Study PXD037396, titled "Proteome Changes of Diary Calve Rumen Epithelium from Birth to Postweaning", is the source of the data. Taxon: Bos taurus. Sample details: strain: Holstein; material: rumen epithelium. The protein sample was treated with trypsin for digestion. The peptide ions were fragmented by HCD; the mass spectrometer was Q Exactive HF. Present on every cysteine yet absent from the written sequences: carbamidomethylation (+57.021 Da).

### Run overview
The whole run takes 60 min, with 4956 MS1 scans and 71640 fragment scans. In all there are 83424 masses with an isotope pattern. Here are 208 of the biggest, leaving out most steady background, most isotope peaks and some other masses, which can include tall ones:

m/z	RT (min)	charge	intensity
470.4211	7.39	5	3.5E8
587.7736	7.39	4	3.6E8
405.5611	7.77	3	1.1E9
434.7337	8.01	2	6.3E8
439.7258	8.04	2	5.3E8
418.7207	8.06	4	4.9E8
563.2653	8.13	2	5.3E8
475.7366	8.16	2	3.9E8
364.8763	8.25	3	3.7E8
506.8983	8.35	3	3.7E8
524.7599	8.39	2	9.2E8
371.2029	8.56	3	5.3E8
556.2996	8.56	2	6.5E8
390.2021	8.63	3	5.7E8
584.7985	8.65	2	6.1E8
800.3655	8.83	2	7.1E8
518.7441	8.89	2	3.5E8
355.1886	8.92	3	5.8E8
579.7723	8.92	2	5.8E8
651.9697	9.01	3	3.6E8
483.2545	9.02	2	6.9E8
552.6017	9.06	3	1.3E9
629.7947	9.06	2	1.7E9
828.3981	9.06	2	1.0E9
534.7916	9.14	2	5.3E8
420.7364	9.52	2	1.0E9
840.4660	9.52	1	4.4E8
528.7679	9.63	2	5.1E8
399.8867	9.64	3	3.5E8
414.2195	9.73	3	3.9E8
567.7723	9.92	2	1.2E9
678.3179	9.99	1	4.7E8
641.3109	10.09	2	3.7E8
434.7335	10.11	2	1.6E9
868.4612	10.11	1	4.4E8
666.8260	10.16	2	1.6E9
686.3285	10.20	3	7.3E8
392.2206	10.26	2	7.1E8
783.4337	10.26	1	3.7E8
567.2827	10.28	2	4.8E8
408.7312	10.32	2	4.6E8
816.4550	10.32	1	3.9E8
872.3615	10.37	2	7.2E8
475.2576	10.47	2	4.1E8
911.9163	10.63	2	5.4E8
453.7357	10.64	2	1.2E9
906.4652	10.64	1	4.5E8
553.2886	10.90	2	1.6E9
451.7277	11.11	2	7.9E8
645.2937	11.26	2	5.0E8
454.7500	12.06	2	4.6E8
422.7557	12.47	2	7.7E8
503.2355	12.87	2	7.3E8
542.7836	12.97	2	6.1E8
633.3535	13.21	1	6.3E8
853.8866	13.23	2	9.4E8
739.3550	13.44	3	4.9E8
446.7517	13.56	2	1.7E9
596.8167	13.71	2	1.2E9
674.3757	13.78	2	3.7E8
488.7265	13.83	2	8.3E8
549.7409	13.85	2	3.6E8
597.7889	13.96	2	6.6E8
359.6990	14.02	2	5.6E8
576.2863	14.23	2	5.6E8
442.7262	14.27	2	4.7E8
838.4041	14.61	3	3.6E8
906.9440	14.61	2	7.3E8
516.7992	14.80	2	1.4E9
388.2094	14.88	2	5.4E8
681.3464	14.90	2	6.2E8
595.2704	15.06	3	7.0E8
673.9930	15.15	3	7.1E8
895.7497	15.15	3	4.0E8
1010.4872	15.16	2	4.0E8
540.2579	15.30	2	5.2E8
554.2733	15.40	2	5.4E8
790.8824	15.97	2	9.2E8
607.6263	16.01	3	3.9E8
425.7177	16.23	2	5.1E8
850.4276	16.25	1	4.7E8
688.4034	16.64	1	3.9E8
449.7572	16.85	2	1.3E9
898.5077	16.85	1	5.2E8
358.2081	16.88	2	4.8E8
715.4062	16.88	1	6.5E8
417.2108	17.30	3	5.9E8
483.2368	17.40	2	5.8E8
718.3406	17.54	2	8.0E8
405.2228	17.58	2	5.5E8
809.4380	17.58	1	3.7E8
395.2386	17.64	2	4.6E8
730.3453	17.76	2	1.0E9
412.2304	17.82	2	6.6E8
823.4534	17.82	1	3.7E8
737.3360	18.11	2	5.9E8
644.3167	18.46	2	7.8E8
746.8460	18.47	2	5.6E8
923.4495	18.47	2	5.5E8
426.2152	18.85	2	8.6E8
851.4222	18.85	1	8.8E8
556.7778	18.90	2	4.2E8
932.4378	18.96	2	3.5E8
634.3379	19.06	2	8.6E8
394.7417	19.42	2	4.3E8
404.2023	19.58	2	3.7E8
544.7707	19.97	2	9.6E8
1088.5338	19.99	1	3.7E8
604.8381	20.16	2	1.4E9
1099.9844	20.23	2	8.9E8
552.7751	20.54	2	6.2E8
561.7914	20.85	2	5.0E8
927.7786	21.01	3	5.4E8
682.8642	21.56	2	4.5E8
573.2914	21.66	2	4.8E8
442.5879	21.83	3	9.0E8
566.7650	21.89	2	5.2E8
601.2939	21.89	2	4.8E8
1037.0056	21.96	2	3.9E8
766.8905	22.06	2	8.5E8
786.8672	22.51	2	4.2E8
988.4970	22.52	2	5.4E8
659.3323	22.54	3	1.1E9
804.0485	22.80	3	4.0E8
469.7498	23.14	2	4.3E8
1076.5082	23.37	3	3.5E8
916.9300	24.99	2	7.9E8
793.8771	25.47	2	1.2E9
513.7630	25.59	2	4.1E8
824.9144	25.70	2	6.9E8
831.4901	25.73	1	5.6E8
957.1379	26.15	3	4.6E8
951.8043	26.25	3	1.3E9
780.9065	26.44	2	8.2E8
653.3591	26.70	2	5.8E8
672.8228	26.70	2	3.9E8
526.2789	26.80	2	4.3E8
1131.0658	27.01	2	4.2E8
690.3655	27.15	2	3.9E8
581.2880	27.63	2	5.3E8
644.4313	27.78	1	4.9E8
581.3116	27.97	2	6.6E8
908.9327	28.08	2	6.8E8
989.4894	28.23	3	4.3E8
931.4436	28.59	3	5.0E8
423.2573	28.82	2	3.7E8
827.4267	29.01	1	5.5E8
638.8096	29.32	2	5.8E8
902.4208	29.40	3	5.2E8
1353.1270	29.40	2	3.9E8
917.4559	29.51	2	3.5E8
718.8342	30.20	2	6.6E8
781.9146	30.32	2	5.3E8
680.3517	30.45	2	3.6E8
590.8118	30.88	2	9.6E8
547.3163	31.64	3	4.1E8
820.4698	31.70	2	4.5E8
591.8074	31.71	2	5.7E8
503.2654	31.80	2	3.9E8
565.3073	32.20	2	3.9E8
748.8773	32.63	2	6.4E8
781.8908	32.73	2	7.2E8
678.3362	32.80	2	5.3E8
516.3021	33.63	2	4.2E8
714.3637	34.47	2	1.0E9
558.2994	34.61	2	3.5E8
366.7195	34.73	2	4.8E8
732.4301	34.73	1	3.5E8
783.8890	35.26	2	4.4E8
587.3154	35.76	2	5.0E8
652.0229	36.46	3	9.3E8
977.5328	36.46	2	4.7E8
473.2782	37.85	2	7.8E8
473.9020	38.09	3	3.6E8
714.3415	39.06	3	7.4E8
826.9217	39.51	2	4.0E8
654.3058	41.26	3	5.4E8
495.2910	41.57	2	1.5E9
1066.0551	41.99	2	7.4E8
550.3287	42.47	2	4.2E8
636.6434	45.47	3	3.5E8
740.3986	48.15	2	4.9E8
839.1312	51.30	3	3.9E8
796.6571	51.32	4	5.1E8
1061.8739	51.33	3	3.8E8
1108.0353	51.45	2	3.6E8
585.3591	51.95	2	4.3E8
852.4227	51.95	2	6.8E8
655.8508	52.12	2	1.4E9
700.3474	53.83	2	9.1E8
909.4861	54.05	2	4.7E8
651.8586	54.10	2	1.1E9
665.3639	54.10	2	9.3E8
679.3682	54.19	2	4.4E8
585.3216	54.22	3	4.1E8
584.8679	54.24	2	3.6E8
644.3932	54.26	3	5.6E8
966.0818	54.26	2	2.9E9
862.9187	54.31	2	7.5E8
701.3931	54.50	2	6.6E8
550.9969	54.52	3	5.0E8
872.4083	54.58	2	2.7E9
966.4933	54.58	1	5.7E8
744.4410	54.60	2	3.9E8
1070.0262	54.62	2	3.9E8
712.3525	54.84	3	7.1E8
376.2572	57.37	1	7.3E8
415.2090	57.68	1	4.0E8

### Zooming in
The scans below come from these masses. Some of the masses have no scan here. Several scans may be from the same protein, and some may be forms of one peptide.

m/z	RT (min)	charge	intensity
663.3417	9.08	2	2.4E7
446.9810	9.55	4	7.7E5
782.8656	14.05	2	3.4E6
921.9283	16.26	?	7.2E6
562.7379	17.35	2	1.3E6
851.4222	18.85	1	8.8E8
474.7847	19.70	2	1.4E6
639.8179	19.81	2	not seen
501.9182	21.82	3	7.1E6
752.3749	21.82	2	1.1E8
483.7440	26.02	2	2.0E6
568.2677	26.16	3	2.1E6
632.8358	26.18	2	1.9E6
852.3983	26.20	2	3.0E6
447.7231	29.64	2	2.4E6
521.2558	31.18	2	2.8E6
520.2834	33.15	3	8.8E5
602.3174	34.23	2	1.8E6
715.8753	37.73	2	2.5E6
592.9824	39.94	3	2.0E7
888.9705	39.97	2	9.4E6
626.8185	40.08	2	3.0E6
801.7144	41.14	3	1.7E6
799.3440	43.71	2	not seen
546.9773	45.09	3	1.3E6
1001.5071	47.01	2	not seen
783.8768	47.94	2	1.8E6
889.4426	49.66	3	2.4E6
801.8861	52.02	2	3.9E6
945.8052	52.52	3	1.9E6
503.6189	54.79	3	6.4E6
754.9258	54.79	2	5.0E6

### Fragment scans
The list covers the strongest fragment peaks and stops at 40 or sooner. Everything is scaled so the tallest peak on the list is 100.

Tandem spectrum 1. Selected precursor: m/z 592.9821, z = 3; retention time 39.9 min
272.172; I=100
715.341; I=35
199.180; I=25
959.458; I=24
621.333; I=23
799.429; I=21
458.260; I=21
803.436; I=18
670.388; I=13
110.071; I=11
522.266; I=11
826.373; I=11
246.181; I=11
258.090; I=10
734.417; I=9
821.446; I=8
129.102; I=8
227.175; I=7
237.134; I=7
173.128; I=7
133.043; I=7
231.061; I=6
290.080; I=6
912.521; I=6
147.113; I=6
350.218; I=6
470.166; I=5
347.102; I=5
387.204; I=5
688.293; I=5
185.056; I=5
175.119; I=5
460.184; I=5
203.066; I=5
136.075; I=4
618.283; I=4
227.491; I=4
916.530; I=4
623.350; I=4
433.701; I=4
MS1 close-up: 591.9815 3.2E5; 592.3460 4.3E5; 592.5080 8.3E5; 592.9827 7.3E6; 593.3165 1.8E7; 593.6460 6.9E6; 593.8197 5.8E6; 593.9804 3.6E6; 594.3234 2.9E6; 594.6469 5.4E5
Fragment annotation:
147.11 y1
246.18 y2
458.26 y4
715.34 y6
237.13 b2
350.22 b3
522.27 b5
621.33 b6
734.42 b7
821.45 b8
129.10 y1-H2O
826.37 y7-NH3
803.44 b8-H2O
916.53 b9-H2O
470.17 internal PCPD
110.07 Imm-H
133.04 Imm-C(cam)
Best hit: VHLGDVISIQPCPDVK
Certainty: 99%
Source protein: Transitional endoplasmic reticulum ATPase (VCP, Q3ZBT1)

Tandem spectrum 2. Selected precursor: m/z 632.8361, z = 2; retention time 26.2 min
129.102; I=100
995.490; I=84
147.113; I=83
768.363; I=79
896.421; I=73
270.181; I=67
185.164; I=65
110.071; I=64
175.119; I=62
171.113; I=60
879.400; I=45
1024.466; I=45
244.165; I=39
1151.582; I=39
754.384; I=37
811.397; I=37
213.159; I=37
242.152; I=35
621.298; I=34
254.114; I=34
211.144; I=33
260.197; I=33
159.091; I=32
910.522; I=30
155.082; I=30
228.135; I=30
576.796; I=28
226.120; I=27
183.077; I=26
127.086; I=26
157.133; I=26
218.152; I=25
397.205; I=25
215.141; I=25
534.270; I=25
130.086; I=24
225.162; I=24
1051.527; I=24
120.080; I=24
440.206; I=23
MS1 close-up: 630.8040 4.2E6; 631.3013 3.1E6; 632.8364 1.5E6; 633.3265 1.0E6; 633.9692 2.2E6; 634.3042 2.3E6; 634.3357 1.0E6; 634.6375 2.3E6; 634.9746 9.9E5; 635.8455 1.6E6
Fragment annotation:
147.11 y1
397.21 y3
534.27 y4
621.30 y5
768.36 y6
896.42 y7
995.49 y8
1151.58 y10
171.11 b2
270.18 b3
129.10 y1-H2O
130.09 y1-NH3
879.40 y7-NH3
440.21 y7-NH3++
228.14 internal VQ
110.07 Imm-H
120.08 Imm-F
Best hit: IGVVQFSHYSK
Certainty: 99%
Source protein: Collagen alpha-5(VI) chain (COL6A5, A0A3Q1LXW3)

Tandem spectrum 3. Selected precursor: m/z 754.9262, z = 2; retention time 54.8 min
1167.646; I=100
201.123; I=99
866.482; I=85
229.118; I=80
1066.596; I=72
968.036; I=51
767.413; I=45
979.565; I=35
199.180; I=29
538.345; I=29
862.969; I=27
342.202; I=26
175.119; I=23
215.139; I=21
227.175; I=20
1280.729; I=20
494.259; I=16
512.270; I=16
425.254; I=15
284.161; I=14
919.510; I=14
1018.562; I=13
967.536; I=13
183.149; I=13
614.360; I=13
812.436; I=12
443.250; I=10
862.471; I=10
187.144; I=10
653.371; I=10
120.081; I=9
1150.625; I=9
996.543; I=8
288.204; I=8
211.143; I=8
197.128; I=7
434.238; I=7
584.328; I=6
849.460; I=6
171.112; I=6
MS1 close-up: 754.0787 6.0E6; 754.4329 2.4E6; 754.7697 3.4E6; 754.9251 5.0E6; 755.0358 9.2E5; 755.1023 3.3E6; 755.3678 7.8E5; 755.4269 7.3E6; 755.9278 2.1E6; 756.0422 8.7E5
Fragment annotation:
175.12 y1
288.20 y2
538.35 y4
653.37 y5
767.41 y6
866.48 y7
979.57 y8
1066.60 y9
1167.65 y10
584.33 y10++
1280.73 y11
229.12 b2
342.20 b3
443.25 b4
849.46 y7-NH3
1150.63 y10-NH3
512.27 b5-H2O
201.12 a2
187.14 internal IT-CO
197.13 internal IT-H2O
199.18 internal II-CO
215.14 internal IT
227.18 internal II
Best hit: DIITSIVNDLHIR
Certainty: 99%
Source protein: Collagen alpha-5(VI) chain (COL6A5, A0A3Q1LXW3)

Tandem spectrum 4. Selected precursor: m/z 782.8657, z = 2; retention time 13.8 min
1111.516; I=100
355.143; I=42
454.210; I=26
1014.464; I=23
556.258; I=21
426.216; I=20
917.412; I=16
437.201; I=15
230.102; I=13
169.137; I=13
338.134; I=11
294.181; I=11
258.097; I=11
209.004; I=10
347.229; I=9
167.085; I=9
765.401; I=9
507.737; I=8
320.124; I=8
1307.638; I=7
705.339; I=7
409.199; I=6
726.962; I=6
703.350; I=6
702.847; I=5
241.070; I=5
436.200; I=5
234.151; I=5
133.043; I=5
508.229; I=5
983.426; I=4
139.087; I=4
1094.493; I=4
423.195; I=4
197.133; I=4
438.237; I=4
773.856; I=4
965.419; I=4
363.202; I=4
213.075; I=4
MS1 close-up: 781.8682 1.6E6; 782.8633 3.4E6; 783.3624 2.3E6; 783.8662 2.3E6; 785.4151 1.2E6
Fragment annotation:
917.41 y7
1014.46 y8
507.74 y8++
1111.52 y9
556.26 y9++
1307.64 y11
702.85 y12++
355.14 b3
454.21 b4
1094.49 y9-NH3
436.20 b4-H2O
133.04 a1
426.22 a4
773.86 prec-H2O++
294.18 internal PPV
703.35 y12++ 13C
Best hit: CPPVPPPQQCQEK
Certainty: 99%
Source protein: Uncharacterized protein (A0ABI0NL95)

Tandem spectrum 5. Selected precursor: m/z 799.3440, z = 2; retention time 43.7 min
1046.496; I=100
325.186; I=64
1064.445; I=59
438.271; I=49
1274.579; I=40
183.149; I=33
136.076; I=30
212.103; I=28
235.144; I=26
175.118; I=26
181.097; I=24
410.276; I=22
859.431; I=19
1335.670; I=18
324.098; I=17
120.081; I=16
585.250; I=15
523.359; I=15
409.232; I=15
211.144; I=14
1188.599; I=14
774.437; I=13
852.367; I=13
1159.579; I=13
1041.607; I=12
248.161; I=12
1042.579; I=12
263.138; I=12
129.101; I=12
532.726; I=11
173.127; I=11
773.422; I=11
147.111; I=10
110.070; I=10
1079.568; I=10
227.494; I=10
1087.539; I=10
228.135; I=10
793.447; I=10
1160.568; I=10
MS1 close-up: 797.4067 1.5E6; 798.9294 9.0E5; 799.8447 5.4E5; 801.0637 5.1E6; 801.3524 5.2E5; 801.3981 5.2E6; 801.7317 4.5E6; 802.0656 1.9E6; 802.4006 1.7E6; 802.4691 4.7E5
Fragment annotation:
175.12 y1
852.37 y7
1064.45 y9
532.73 y9++
1274.58 y11
324.10 b2
136.08 Imm-Y
Best hit: YCPIPDMLCESGR
Certainty: 90%
Source protein: Peroxisomal bifunctional enzyme (EHHADH, A0AAA9SND8)
Likely co-fragmented peptide: IPNLLPEGSVDVDTK (2+), giving y1 147.11, b2 211.14, y2 248.16, b3 325.19, b4 438.27, y10 1046.50, y11 1159.58

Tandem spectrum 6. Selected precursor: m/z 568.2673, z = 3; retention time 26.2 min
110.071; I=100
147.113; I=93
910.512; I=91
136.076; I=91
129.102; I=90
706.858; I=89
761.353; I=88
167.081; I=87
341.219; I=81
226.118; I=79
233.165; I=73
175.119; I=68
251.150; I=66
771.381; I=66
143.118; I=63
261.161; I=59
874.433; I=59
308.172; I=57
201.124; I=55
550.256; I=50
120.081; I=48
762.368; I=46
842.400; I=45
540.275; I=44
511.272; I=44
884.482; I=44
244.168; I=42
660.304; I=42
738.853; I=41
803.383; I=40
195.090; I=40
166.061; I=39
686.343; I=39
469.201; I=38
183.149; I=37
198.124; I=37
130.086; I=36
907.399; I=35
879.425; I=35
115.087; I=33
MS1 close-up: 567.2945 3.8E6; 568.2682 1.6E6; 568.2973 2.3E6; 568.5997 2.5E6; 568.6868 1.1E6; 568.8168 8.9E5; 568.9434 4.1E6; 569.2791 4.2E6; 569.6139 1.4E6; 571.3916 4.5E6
Fragment annotation:
147.11 y1
879.43 y7
129.10 y1-H2O
130.09 y1-NH3
110.07 Imm-H
136.08 Imm-Y
Best hit: QMQEIGHAYYTAYK
Certainty: 60%
Next best: other 40%
Source protein: Annexin A3 (ANXA3, Q3SWX7), if the peptide is right

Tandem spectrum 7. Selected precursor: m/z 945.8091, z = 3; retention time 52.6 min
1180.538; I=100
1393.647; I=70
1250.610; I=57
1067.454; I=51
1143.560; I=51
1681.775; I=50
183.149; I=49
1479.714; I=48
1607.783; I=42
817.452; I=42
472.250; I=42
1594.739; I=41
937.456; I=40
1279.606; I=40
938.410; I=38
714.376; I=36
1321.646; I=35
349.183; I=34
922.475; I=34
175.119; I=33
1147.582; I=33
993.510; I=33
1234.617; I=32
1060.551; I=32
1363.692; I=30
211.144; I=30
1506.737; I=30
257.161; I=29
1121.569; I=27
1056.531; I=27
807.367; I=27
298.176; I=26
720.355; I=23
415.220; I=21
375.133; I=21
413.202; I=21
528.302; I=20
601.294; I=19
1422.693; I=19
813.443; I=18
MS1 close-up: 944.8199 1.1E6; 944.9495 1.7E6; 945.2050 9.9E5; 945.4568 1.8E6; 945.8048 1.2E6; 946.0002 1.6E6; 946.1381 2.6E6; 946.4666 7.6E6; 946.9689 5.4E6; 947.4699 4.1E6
Fragment annotation:
175.12 y1
472.25 y4
601.29 y5
714.38 y6
813.44 y7
1056.53 y10
1143.56 y11
375.13 b3
Best hit: MNEVPCHLIVLTDGISGDAVLEPAER
Certainty: 90%
Source protein: Collagen alpha-5(VI) chain (COL6A5, A0A3Q1LXW3)
Likely co-fragmented peptide: GAGVTLNVLEMSSEDLEK (2+), giving y7 807.37, y8 938.41, y9 1067.45, y10 1180.54, y11 1279.61, y12 1393.65, y13 1506.74, y14 1607.78

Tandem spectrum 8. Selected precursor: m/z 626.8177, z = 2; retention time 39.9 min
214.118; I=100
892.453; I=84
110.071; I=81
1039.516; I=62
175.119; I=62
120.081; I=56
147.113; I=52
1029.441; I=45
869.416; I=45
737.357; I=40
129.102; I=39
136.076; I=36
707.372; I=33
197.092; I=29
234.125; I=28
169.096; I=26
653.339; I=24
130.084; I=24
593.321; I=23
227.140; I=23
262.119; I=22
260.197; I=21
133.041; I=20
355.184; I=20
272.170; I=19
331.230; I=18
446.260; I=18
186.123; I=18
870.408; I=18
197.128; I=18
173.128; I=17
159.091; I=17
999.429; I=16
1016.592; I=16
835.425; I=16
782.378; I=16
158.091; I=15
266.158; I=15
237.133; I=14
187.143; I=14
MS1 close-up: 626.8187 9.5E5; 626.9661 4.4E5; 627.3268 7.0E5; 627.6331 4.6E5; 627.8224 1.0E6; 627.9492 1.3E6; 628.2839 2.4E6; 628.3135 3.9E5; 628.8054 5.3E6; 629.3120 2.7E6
Fragment annotation:
147.11 y1
260.20 y2
331.23 y3
446.26 y4
593.32 y5
707.37 y6
835.43 y7
892.45 y8
1039.52 y9
214.12 b2
129.10 y1-H2O
130.08 y1-NH3
197.09 b2-NH3
186.12 a2
234.13 internal NF-CO
262.12 internal NF
120.08 Imm-F
Best hit: VNFGQNFDALK
Certainty: 99%
Source protein: Collagen alpha-5(VI) chain (COL6A5, A0A3Q1LXW3)

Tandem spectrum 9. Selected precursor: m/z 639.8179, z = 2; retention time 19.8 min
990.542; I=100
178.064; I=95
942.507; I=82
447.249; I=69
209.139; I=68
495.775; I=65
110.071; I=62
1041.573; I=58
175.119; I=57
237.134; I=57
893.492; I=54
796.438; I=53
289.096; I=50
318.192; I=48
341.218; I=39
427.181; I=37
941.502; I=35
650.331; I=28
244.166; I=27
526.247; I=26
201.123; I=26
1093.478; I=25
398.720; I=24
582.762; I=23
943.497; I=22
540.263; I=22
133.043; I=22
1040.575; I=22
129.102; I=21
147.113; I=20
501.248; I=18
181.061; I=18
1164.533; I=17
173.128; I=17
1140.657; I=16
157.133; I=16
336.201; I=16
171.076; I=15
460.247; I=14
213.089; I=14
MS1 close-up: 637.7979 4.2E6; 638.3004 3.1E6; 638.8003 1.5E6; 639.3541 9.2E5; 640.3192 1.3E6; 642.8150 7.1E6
Fragment annotation:
147.11 y1
244.17 y2
341.22 y3
501.25 y4
796.44 y7
398.72 y7++
893.49 y8
447.25 y8++
990.54 y9
495.78 y9++
289.10 b2
129.10 y1-H2O
133.04 a1
650.33 internal PPPVVC
Best hit: CQPPPVVCPPK
Certainty: 99%
Source protein: Uncharacterized protein (A0ABI0NL95)

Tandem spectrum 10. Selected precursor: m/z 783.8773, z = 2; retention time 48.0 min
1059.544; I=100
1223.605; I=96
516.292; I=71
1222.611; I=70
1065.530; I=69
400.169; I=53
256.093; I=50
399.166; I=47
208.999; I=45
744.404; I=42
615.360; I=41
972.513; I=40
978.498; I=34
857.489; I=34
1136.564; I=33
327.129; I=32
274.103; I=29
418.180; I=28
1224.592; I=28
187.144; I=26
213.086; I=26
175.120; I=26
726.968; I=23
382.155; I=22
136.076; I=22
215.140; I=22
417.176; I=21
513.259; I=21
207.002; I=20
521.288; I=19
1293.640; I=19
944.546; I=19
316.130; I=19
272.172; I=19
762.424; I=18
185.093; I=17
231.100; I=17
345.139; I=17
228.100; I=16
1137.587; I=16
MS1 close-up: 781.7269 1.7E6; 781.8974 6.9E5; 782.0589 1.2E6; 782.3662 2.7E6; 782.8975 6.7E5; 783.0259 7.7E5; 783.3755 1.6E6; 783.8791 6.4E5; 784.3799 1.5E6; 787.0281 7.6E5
Fragment annotation:
175.12 y1
272.17 y2
516.29 y4
615.36 y5
744.40 y6
857.49 y7
972.51 y8
1059.54 y9
1222.61 y10
1293.64 y11
274.10 b3
345.14 b4
256.09 b3-H2O
327.13 b4-H2O
136.08 Imm-Y
1223.61 y10 13C
Best hit: DGTAYSDIEVPFPR
Certainty: 99%
Source protein: Collagen alpha-5(VI) chain (COL6A5, A0A3Q1LXW3)

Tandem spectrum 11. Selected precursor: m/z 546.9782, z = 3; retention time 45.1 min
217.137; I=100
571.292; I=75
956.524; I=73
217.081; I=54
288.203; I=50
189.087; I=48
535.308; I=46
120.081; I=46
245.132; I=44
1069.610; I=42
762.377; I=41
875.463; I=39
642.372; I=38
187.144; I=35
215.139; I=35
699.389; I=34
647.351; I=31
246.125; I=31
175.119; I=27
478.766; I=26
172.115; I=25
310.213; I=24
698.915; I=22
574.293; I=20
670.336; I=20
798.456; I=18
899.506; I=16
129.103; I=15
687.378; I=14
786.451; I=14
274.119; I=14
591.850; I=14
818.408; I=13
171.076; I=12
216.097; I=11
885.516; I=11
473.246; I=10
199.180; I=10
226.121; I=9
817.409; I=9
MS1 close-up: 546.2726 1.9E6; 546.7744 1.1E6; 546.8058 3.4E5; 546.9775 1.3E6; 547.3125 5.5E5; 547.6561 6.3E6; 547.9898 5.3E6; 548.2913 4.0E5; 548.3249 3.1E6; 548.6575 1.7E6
Fragment annotation:
175.12 y1
473.25 y5
574.29 y6
687.38 y7
786.45 y8
885.52 y9
216.10 b3
Best hit: SAGVPQTLVVITSGGPR
Certainty: 90%
Source protein: Collagen alpha-5(VI) chain (COL6A5, A0A3Q1LXW3)

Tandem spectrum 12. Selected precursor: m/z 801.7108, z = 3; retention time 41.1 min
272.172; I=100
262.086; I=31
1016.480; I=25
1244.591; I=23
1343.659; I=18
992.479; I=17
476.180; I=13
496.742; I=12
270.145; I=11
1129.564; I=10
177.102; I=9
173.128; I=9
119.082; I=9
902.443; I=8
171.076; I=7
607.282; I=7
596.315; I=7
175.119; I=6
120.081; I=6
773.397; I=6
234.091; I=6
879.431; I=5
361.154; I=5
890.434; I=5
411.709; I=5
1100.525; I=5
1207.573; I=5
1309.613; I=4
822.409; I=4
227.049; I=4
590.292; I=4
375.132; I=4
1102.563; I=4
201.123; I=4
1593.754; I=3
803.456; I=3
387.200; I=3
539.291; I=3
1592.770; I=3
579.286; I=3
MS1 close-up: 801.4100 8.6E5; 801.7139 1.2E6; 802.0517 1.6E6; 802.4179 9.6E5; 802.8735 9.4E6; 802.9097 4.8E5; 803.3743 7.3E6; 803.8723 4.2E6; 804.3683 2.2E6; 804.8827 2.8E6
Fragment annotation:
175.12 y1
272.17 y2
539.29 y5
596.32 y6
822.41 y8
411.71 y8++
879.43 y9
992.48 y10
496.74 y10++
1309.61 y13
1592.77 y16
1207.57 b12
579.29 y6-NH3
177.10 a2
171.08 internal P[Oxidation]G
607.28 internal P[Oxidation]GLEGH
120.08 Imm-F
Best hit: GFP[Oxidation]GLEGHP[Oxidation]GLP[Oxidation]GFP[Oxidation]GPEGPP[Oxidation]GPR
Certainty: 35%
Next best: other 65%
Source protein: Collagen type IV alpha 5 chain (COL4A5, A0A3Q1M0M2), if the peptide is right

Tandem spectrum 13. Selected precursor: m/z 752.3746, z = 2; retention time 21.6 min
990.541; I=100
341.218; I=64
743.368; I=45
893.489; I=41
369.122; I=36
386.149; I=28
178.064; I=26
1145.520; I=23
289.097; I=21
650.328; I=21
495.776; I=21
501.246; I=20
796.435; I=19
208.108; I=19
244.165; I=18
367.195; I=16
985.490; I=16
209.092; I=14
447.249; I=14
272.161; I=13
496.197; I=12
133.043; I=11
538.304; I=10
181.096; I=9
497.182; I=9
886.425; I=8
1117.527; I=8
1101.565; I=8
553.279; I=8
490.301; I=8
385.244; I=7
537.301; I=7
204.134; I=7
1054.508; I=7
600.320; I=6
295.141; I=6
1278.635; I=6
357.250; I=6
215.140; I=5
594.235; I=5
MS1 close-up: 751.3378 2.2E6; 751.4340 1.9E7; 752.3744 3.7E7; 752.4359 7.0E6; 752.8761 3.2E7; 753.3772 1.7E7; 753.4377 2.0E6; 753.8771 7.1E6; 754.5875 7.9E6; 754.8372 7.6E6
Compared with scan 9, the neutral mass is about 225.11 Da heavier. Recurring here: scan 9's y2, y3, y4, y7, y8, y8++, y9 and y9++.
Fragment annotation:
244.17 y2
341.22 y3
501.25 y4
600.32 y5
796.44 y7
893.49 y8
447.25 y8++
990.54 y9
495.78 y9++
1278.64 y11
386.15 b3
1101.57 y10-NH3
208.11 b2-H2O
209.09 b2-NH3
369.12 b3-NH3
496.20 b4-H2O
497.18 b4-NH3
594.24 b5-NH3
886.43 b8-H2O
985.49 b9-H2O
1145.52 b10-H2O
743.37 prec-H2O++
289.10 internal CQ
490.30 internal PPPVV
553.28 internal PPVVC
650.33 internal PPPVVC
133.04 Imm-C(cam)
Best hit: QPCQPPPVVCPPK
Certainty: 99%
Source protein: Uncharacterized protein (A0ABI0NL95)

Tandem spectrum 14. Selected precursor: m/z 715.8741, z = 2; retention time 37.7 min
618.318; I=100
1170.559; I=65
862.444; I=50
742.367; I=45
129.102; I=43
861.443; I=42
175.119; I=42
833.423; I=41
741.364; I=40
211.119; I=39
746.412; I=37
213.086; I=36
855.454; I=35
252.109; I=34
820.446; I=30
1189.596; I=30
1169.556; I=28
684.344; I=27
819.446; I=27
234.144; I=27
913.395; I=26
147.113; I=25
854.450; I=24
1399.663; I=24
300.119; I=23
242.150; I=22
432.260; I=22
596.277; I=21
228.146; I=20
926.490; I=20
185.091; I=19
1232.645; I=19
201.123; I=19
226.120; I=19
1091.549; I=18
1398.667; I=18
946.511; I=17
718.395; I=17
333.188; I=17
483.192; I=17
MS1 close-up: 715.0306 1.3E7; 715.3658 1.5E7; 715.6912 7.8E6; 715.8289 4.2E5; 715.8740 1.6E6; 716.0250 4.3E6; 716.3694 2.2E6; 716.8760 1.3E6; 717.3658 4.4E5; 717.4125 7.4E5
Fragment annotation:
175.12 y1
333.19 y3
432.26 y4
833.42 y7
946.51 y8
1189.60 y10
242.15 b2
228.15 y2-H2O
Best hit: LQNEIWSQVSAR
Certainty: 99%
Source protein: Collagen alpha-5(VI) chain (COL6A5, A0A3Q1LXW3)

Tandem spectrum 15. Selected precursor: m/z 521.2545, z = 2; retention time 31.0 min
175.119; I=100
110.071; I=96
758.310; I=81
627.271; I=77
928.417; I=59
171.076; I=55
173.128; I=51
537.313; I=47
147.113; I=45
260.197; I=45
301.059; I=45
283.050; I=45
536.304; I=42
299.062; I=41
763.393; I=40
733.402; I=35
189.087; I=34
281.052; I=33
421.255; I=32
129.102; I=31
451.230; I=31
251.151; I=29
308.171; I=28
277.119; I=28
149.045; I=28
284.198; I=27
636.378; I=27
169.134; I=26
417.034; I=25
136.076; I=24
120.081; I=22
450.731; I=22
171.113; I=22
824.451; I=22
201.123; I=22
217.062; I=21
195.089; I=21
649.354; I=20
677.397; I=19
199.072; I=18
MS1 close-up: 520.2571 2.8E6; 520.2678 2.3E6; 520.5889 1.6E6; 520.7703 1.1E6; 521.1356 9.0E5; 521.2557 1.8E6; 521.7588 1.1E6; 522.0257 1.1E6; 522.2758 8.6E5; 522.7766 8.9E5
Fragment annotation:
175.12 y1
627.27 y5
758.31 y6
928.42 y8
171.11 b2
284.20 b3
136.08 Imm-Y
Best hit: LGLMSYSDR
Certainty: 99%
Source protein: Collagen alpha-5(VI) chain (COL6A5, A0A3Q1LXW3)

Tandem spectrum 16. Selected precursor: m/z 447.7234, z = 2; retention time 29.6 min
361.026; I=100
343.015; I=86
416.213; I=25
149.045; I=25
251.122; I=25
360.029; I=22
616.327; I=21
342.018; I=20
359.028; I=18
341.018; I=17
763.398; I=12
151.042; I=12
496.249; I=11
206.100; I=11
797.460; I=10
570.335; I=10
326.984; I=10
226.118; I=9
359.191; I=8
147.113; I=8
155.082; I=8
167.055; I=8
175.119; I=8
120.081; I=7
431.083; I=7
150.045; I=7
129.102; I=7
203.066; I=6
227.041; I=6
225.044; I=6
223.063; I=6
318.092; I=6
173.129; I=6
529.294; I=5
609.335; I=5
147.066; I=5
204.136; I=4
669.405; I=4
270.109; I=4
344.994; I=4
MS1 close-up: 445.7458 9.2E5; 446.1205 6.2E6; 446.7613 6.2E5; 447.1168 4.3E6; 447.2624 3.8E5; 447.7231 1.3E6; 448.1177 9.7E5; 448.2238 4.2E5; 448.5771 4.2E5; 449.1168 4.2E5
Fragment annotation:
147.11 y1
359.19 y3
416.21 y4
529.29 y5
616.33 y6
763.40 y7
129.10 y1-H2O
251.12 a2
120.08 Imm-F
Best hit: MFSIGPDK
Certainty: 99%
Source protein: Collagen alpha-5(VI) chain (COL6A5, A0A3Q1LXW3)

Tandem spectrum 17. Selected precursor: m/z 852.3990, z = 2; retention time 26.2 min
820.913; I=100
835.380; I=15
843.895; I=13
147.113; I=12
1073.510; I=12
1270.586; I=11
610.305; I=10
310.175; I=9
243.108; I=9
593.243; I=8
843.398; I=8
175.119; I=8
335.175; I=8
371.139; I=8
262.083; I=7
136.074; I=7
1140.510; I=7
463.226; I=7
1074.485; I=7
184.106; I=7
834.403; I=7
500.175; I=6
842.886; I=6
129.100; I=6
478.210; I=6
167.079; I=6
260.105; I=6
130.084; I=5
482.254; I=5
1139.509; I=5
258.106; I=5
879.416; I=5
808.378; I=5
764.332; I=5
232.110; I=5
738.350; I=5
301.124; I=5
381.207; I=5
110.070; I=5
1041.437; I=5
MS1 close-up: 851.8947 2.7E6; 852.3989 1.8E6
Fragment annotation:
147.11 y1
310.18 y2
381.21 y3
482.25 y4
808.38 y6
879.42 y7
1073.51 y9
260.11 b2
129.10 y1-H2O
130.08 y1-NH3
371.14 b3-NH3
500.18 b4-NH3
1041.44 b9-NH3
232.11 a2
842.89 prec-H2O++
843.40 prec-NH3++
110.07 Imm-H
136.07 Imm-Y
843.90 prec-NH3++ 13C
Best hit: QMQEIGHAYYTAYK as its M+1 isotope
Certainty: 99%
Source protein: Annexin A3 (ANXA3, Q3SWX7)

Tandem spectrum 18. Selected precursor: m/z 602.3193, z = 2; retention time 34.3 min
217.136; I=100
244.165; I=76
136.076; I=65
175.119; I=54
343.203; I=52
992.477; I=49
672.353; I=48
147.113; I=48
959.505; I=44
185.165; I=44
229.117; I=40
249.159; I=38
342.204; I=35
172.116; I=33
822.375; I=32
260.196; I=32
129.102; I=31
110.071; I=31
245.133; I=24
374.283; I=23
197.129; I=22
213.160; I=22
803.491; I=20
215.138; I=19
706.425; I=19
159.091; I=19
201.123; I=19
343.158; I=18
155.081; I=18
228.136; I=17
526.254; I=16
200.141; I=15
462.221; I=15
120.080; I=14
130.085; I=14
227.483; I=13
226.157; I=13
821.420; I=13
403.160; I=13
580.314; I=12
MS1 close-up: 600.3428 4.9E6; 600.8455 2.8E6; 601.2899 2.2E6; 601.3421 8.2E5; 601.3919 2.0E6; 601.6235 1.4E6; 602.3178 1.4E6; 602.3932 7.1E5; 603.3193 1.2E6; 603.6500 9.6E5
Fragment annotation:
147.11 y1
462.22 y4
672.35 y6
959.51 y9
245.13 b2
129.10 y1-H2O
130.09 y1-NH3
217.14 a2
526.25 internal PIEAD
Best hit: MISSLPIEADK
Certainty: 90%
Source protein: Collagen alpha-5(VI) chain (COL6A5, A0A3Q1LXW3)

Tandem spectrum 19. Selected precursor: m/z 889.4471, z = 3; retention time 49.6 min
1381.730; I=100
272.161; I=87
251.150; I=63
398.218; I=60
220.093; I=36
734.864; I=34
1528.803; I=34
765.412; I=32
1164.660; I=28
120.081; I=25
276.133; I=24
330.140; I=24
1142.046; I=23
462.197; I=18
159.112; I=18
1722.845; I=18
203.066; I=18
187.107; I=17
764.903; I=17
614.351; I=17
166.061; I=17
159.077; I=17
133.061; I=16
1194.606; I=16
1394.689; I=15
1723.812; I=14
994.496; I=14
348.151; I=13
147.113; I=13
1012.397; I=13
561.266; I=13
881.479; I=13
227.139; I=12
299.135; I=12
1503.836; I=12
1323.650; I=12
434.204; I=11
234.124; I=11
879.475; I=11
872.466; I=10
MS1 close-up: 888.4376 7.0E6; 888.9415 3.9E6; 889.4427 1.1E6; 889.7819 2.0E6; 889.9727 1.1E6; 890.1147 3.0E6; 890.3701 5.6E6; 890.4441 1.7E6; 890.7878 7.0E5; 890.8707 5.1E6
Fragment annotation: none
Best hit: no reliable match

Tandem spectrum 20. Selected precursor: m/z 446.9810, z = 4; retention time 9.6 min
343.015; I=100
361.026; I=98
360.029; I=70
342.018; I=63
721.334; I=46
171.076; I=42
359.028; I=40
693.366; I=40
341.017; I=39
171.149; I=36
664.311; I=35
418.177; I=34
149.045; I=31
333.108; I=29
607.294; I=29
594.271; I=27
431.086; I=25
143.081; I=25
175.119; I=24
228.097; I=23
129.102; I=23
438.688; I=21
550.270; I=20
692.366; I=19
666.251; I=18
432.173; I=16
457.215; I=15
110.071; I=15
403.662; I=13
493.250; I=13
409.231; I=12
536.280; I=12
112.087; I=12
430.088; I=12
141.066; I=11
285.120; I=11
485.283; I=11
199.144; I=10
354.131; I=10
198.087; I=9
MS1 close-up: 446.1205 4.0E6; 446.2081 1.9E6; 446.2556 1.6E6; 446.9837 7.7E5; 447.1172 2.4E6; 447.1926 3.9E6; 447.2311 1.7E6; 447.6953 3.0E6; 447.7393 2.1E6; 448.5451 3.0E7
Fragment annotation: none
Best hit: unassigned

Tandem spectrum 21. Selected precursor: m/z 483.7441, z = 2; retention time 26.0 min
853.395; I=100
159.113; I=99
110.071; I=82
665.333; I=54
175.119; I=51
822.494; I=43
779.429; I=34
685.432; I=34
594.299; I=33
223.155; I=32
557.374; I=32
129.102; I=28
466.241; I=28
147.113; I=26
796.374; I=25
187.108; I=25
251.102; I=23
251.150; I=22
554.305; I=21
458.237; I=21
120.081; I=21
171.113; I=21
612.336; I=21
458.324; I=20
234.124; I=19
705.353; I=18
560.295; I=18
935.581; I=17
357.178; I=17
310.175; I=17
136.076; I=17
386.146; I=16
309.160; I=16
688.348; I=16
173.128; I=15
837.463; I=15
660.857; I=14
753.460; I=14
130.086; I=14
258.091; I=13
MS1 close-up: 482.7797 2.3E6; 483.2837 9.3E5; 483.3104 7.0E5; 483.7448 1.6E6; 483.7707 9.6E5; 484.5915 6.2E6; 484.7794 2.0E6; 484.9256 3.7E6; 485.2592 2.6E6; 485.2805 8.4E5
Fragment annotation:
175.12 y1
466.24 y4
594.30 y5
665.33 y6
796.37 y7
853.40 y8
171.11 b2
120.08 Imm-F
Best hit: IGMAQFGSR
Certainty: 99%
Source protein: Collagen alpha-5(VI) chain (COL6A5, A0A3Q1LXW3)

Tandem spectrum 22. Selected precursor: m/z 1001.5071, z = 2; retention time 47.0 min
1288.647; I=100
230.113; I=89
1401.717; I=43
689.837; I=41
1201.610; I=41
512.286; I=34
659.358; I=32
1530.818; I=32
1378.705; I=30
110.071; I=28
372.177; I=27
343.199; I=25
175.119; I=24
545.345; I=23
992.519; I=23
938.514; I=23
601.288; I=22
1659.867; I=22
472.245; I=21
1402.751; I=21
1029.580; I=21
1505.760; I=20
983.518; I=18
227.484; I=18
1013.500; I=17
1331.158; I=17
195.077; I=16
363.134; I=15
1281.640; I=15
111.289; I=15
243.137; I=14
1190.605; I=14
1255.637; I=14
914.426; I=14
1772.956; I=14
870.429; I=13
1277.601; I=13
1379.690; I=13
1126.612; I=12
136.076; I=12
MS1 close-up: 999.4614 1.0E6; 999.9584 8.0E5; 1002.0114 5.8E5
Fragment annotation:
512.29 y4
659.36 y5
1029.58 y9
1201.61 y11
1288.65 y12
1401.72 y13
1530.82 y14
230.11 b2
343.20 b3
472.25 b4
601.29 b5
1126.61 y10-H2O
992.52 prec-H2O++
243.14 internal LE
372.18 internal LEE
110.07 Imm-H
Best hit: TQLEEISGDGSLIFHVEK
Certainty: 99%
Source protein: Collagen alpha-5(VI) chain (COL6A5, A0A3Q1LXW3)

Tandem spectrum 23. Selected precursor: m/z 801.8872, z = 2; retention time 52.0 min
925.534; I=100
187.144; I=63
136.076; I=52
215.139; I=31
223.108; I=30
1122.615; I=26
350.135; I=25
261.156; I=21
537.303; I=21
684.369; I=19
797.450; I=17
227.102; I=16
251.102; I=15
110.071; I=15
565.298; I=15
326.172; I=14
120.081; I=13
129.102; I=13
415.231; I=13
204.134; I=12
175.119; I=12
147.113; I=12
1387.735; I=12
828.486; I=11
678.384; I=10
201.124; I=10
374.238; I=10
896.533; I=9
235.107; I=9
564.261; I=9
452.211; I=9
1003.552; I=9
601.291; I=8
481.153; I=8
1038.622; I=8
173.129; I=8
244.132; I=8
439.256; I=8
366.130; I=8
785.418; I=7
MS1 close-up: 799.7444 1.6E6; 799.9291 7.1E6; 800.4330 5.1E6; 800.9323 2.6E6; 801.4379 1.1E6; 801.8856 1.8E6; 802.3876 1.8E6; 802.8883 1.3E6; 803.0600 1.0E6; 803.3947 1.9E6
Fragment annotation:
147.11 y1
261.16 y2
374.24 y3
537.30 y4
684.37 y5
797.45 y6
896.53 y7
1122.62 y9
251.10 b2
366.13 b3
481.15 b4
129.10 y1-H2O
244.13 y2-NH3
223.11 a2
326.17 internal PEV
439.26 internal PEVL
120.08 Imm-F
136.08 Imm-Y
Best hit: YSDDPEVLFYLNK
Certainty: 99%
Source protein: Collagen alpha-5(VI) chain (COL6A5, A0A3Q1LXW3)

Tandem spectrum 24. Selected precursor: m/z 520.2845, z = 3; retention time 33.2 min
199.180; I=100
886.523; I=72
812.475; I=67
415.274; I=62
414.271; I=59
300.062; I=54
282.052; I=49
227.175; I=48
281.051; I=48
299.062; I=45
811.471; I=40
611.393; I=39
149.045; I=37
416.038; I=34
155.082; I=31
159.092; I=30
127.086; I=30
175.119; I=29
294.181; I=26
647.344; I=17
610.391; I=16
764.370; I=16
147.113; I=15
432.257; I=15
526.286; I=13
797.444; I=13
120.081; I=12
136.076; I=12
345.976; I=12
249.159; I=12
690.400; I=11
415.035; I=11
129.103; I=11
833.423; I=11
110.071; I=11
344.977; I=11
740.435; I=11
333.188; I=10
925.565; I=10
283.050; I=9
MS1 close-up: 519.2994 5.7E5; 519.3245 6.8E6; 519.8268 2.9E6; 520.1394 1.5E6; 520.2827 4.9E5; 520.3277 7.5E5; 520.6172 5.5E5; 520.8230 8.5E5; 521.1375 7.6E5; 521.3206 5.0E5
Relative to scan 14, this peptide measures about 128.10 Da heavier. Recurring here: that scan's y1, y3, y4 and y7.
Fragment annotation:
175.12 y1
333.19 y3
432.26 y4
647.34 y6
833.42 y7
159.09 Imm-W
Best hit: KLQNEIWSQVSAR
Certainty: 90%
Source protein: Collagen alpha-5(VI) chain (COL6A5, A0A3Q1LXW3)

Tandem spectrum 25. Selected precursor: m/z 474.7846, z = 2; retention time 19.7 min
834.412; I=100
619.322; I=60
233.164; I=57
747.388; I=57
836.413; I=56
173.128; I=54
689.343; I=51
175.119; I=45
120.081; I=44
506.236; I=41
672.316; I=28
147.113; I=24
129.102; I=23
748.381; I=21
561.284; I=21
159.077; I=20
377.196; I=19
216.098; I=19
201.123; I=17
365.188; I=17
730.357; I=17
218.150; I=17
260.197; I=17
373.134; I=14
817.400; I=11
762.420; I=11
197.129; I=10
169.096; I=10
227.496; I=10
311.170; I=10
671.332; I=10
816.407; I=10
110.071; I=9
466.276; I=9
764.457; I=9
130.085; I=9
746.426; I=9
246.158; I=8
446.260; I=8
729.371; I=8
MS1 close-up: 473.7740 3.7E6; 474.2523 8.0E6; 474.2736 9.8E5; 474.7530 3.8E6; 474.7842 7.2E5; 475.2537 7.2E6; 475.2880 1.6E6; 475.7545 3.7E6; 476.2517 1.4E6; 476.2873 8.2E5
Fragment annotation:
147.11 y1
260.20 y2
561.28 b5
129.10 y1-H2O
130.09 y1-NH3
466.28 prec-NH3++
Best hit: GSLRM[Oxidation]KLK
Certainty: 45%
Next best: other 55%

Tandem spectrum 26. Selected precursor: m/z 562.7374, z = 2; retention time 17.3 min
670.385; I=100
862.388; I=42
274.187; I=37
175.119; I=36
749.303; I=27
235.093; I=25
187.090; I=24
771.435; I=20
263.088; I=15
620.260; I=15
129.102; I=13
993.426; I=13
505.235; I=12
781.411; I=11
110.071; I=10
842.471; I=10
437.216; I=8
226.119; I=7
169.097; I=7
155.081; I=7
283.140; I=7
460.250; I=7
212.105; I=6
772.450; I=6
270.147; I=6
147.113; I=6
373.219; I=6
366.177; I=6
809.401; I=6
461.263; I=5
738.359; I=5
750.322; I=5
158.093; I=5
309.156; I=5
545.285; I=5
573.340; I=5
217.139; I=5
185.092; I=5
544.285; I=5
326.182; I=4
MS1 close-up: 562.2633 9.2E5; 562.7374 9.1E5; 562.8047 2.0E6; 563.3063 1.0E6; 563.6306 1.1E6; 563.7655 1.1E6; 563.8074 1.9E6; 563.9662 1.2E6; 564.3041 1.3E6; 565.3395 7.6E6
Fragment annotation:
175.12 y1
505.24 y4
620.26 y5
749.30 y6
862.39 y7
993.43 y8
263.09 b2
158.09 y1-NH3
235.09 a2
Best hit: MMLEDQSDR
Certainty: 99%
Source protein: Collagen alpha-5(VI) chain (COL6A5, A0A3Q1LXW3)

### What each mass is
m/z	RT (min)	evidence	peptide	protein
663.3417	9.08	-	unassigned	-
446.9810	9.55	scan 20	unassigned	-
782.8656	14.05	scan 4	CPPVPPPQQCQEK	Uncharacterized protein (A0ABI0NL95)
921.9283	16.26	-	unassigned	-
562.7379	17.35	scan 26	MMLEDQSDR	COL6A5
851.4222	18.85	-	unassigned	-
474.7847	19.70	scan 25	GSLRM[Oxidation]KLK (only a guess)	-
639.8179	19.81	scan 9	CQPPPVVCPPK	Uncharacterized protein (A0ABI0NL95)
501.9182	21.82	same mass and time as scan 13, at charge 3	QPCQPPPVVCPPK	Uncharacterized protein (A0ABI0NL95)
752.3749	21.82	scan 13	QPCQPPPVVCPPK	Uncharacterized protein (A0ABI0NL95)
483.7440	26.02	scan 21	IGMAQFGSR	COL6A5
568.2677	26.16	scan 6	QMQEIGHAYYTAYK (uncertain)	ANXA3, if the peptide is right
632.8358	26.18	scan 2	IGVVQFSHYSK	COL6A5
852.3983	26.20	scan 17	QMQEIGHAYYTAYK as its M+1 isotope	ANXA3
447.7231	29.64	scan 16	MFSIGPDK	COL6A5
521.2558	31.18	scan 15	LGLMSYSDR	COL6A5
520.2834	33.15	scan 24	KLQNEIWSQVSAR	COL6A5
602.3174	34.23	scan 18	MISSLPIEADK	COL6A5
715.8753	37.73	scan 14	LQNEIWSQVSAR	COL6A5
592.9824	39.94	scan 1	VHLGDVISIQPCPDVK	VCP
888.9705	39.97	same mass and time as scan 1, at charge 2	VHLGDVISIQPCPDVK	VCP
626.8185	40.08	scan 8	VNFGQNFDALK	COL6A5
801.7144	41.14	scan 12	GFP[Oxidation]GLEGHP[Oxidation]GLP[Oxidation]GFP[Oxidation]GPEGPP[Oxidation]GPR (only a guess)	COL4A5, if the peptide is right
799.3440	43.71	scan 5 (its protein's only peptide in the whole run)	YCPIPDMLCESGR	EHHADH (rests on one peptide)
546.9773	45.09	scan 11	SAGVPQTLVVITSGGPR	COL6A5
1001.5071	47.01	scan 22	TQLEEISGDGSLIFHVEK	COL6A5
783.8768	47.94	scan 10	DGTAYSDIEVPFPR	COL6A5
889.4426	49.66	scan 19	unassigned	-
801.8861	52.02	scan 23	YSDDPEVLFYLNK	COL6A5
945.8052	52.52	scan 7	MNEVPCHLIVLTDGISGDAVLEPAER	COL6A5
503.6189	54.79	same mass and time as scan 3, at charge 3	DIITSIVNDLHIR	COL6A5
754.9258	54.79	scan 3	DIITSIVNDLHIR	COL6A5

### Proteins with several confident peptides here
- Scans 2, 3, 7, 8, 10, 11, 14, 15, 16, 18, 21, 22, 23, 24 and 26: 15 peptides of Collagen alpha-5(VI) chain (COL6A5, A0A3Q1LXW3). These scans cover residues 56-66, 211-224, 271-279, 409-421, 468-475, 537-562, 593-603, 664-674, 766-783, 855-867, 1041-1049, 1101-1117, 1315-1323 and 1776-1788 of its 2606 residues.
- Scans 4, 9 and 13: 3 peptides of Uncharacterized protein (A0ABI0NL95). These scans cover residues 10-22 and 54-66 of its 72 residues.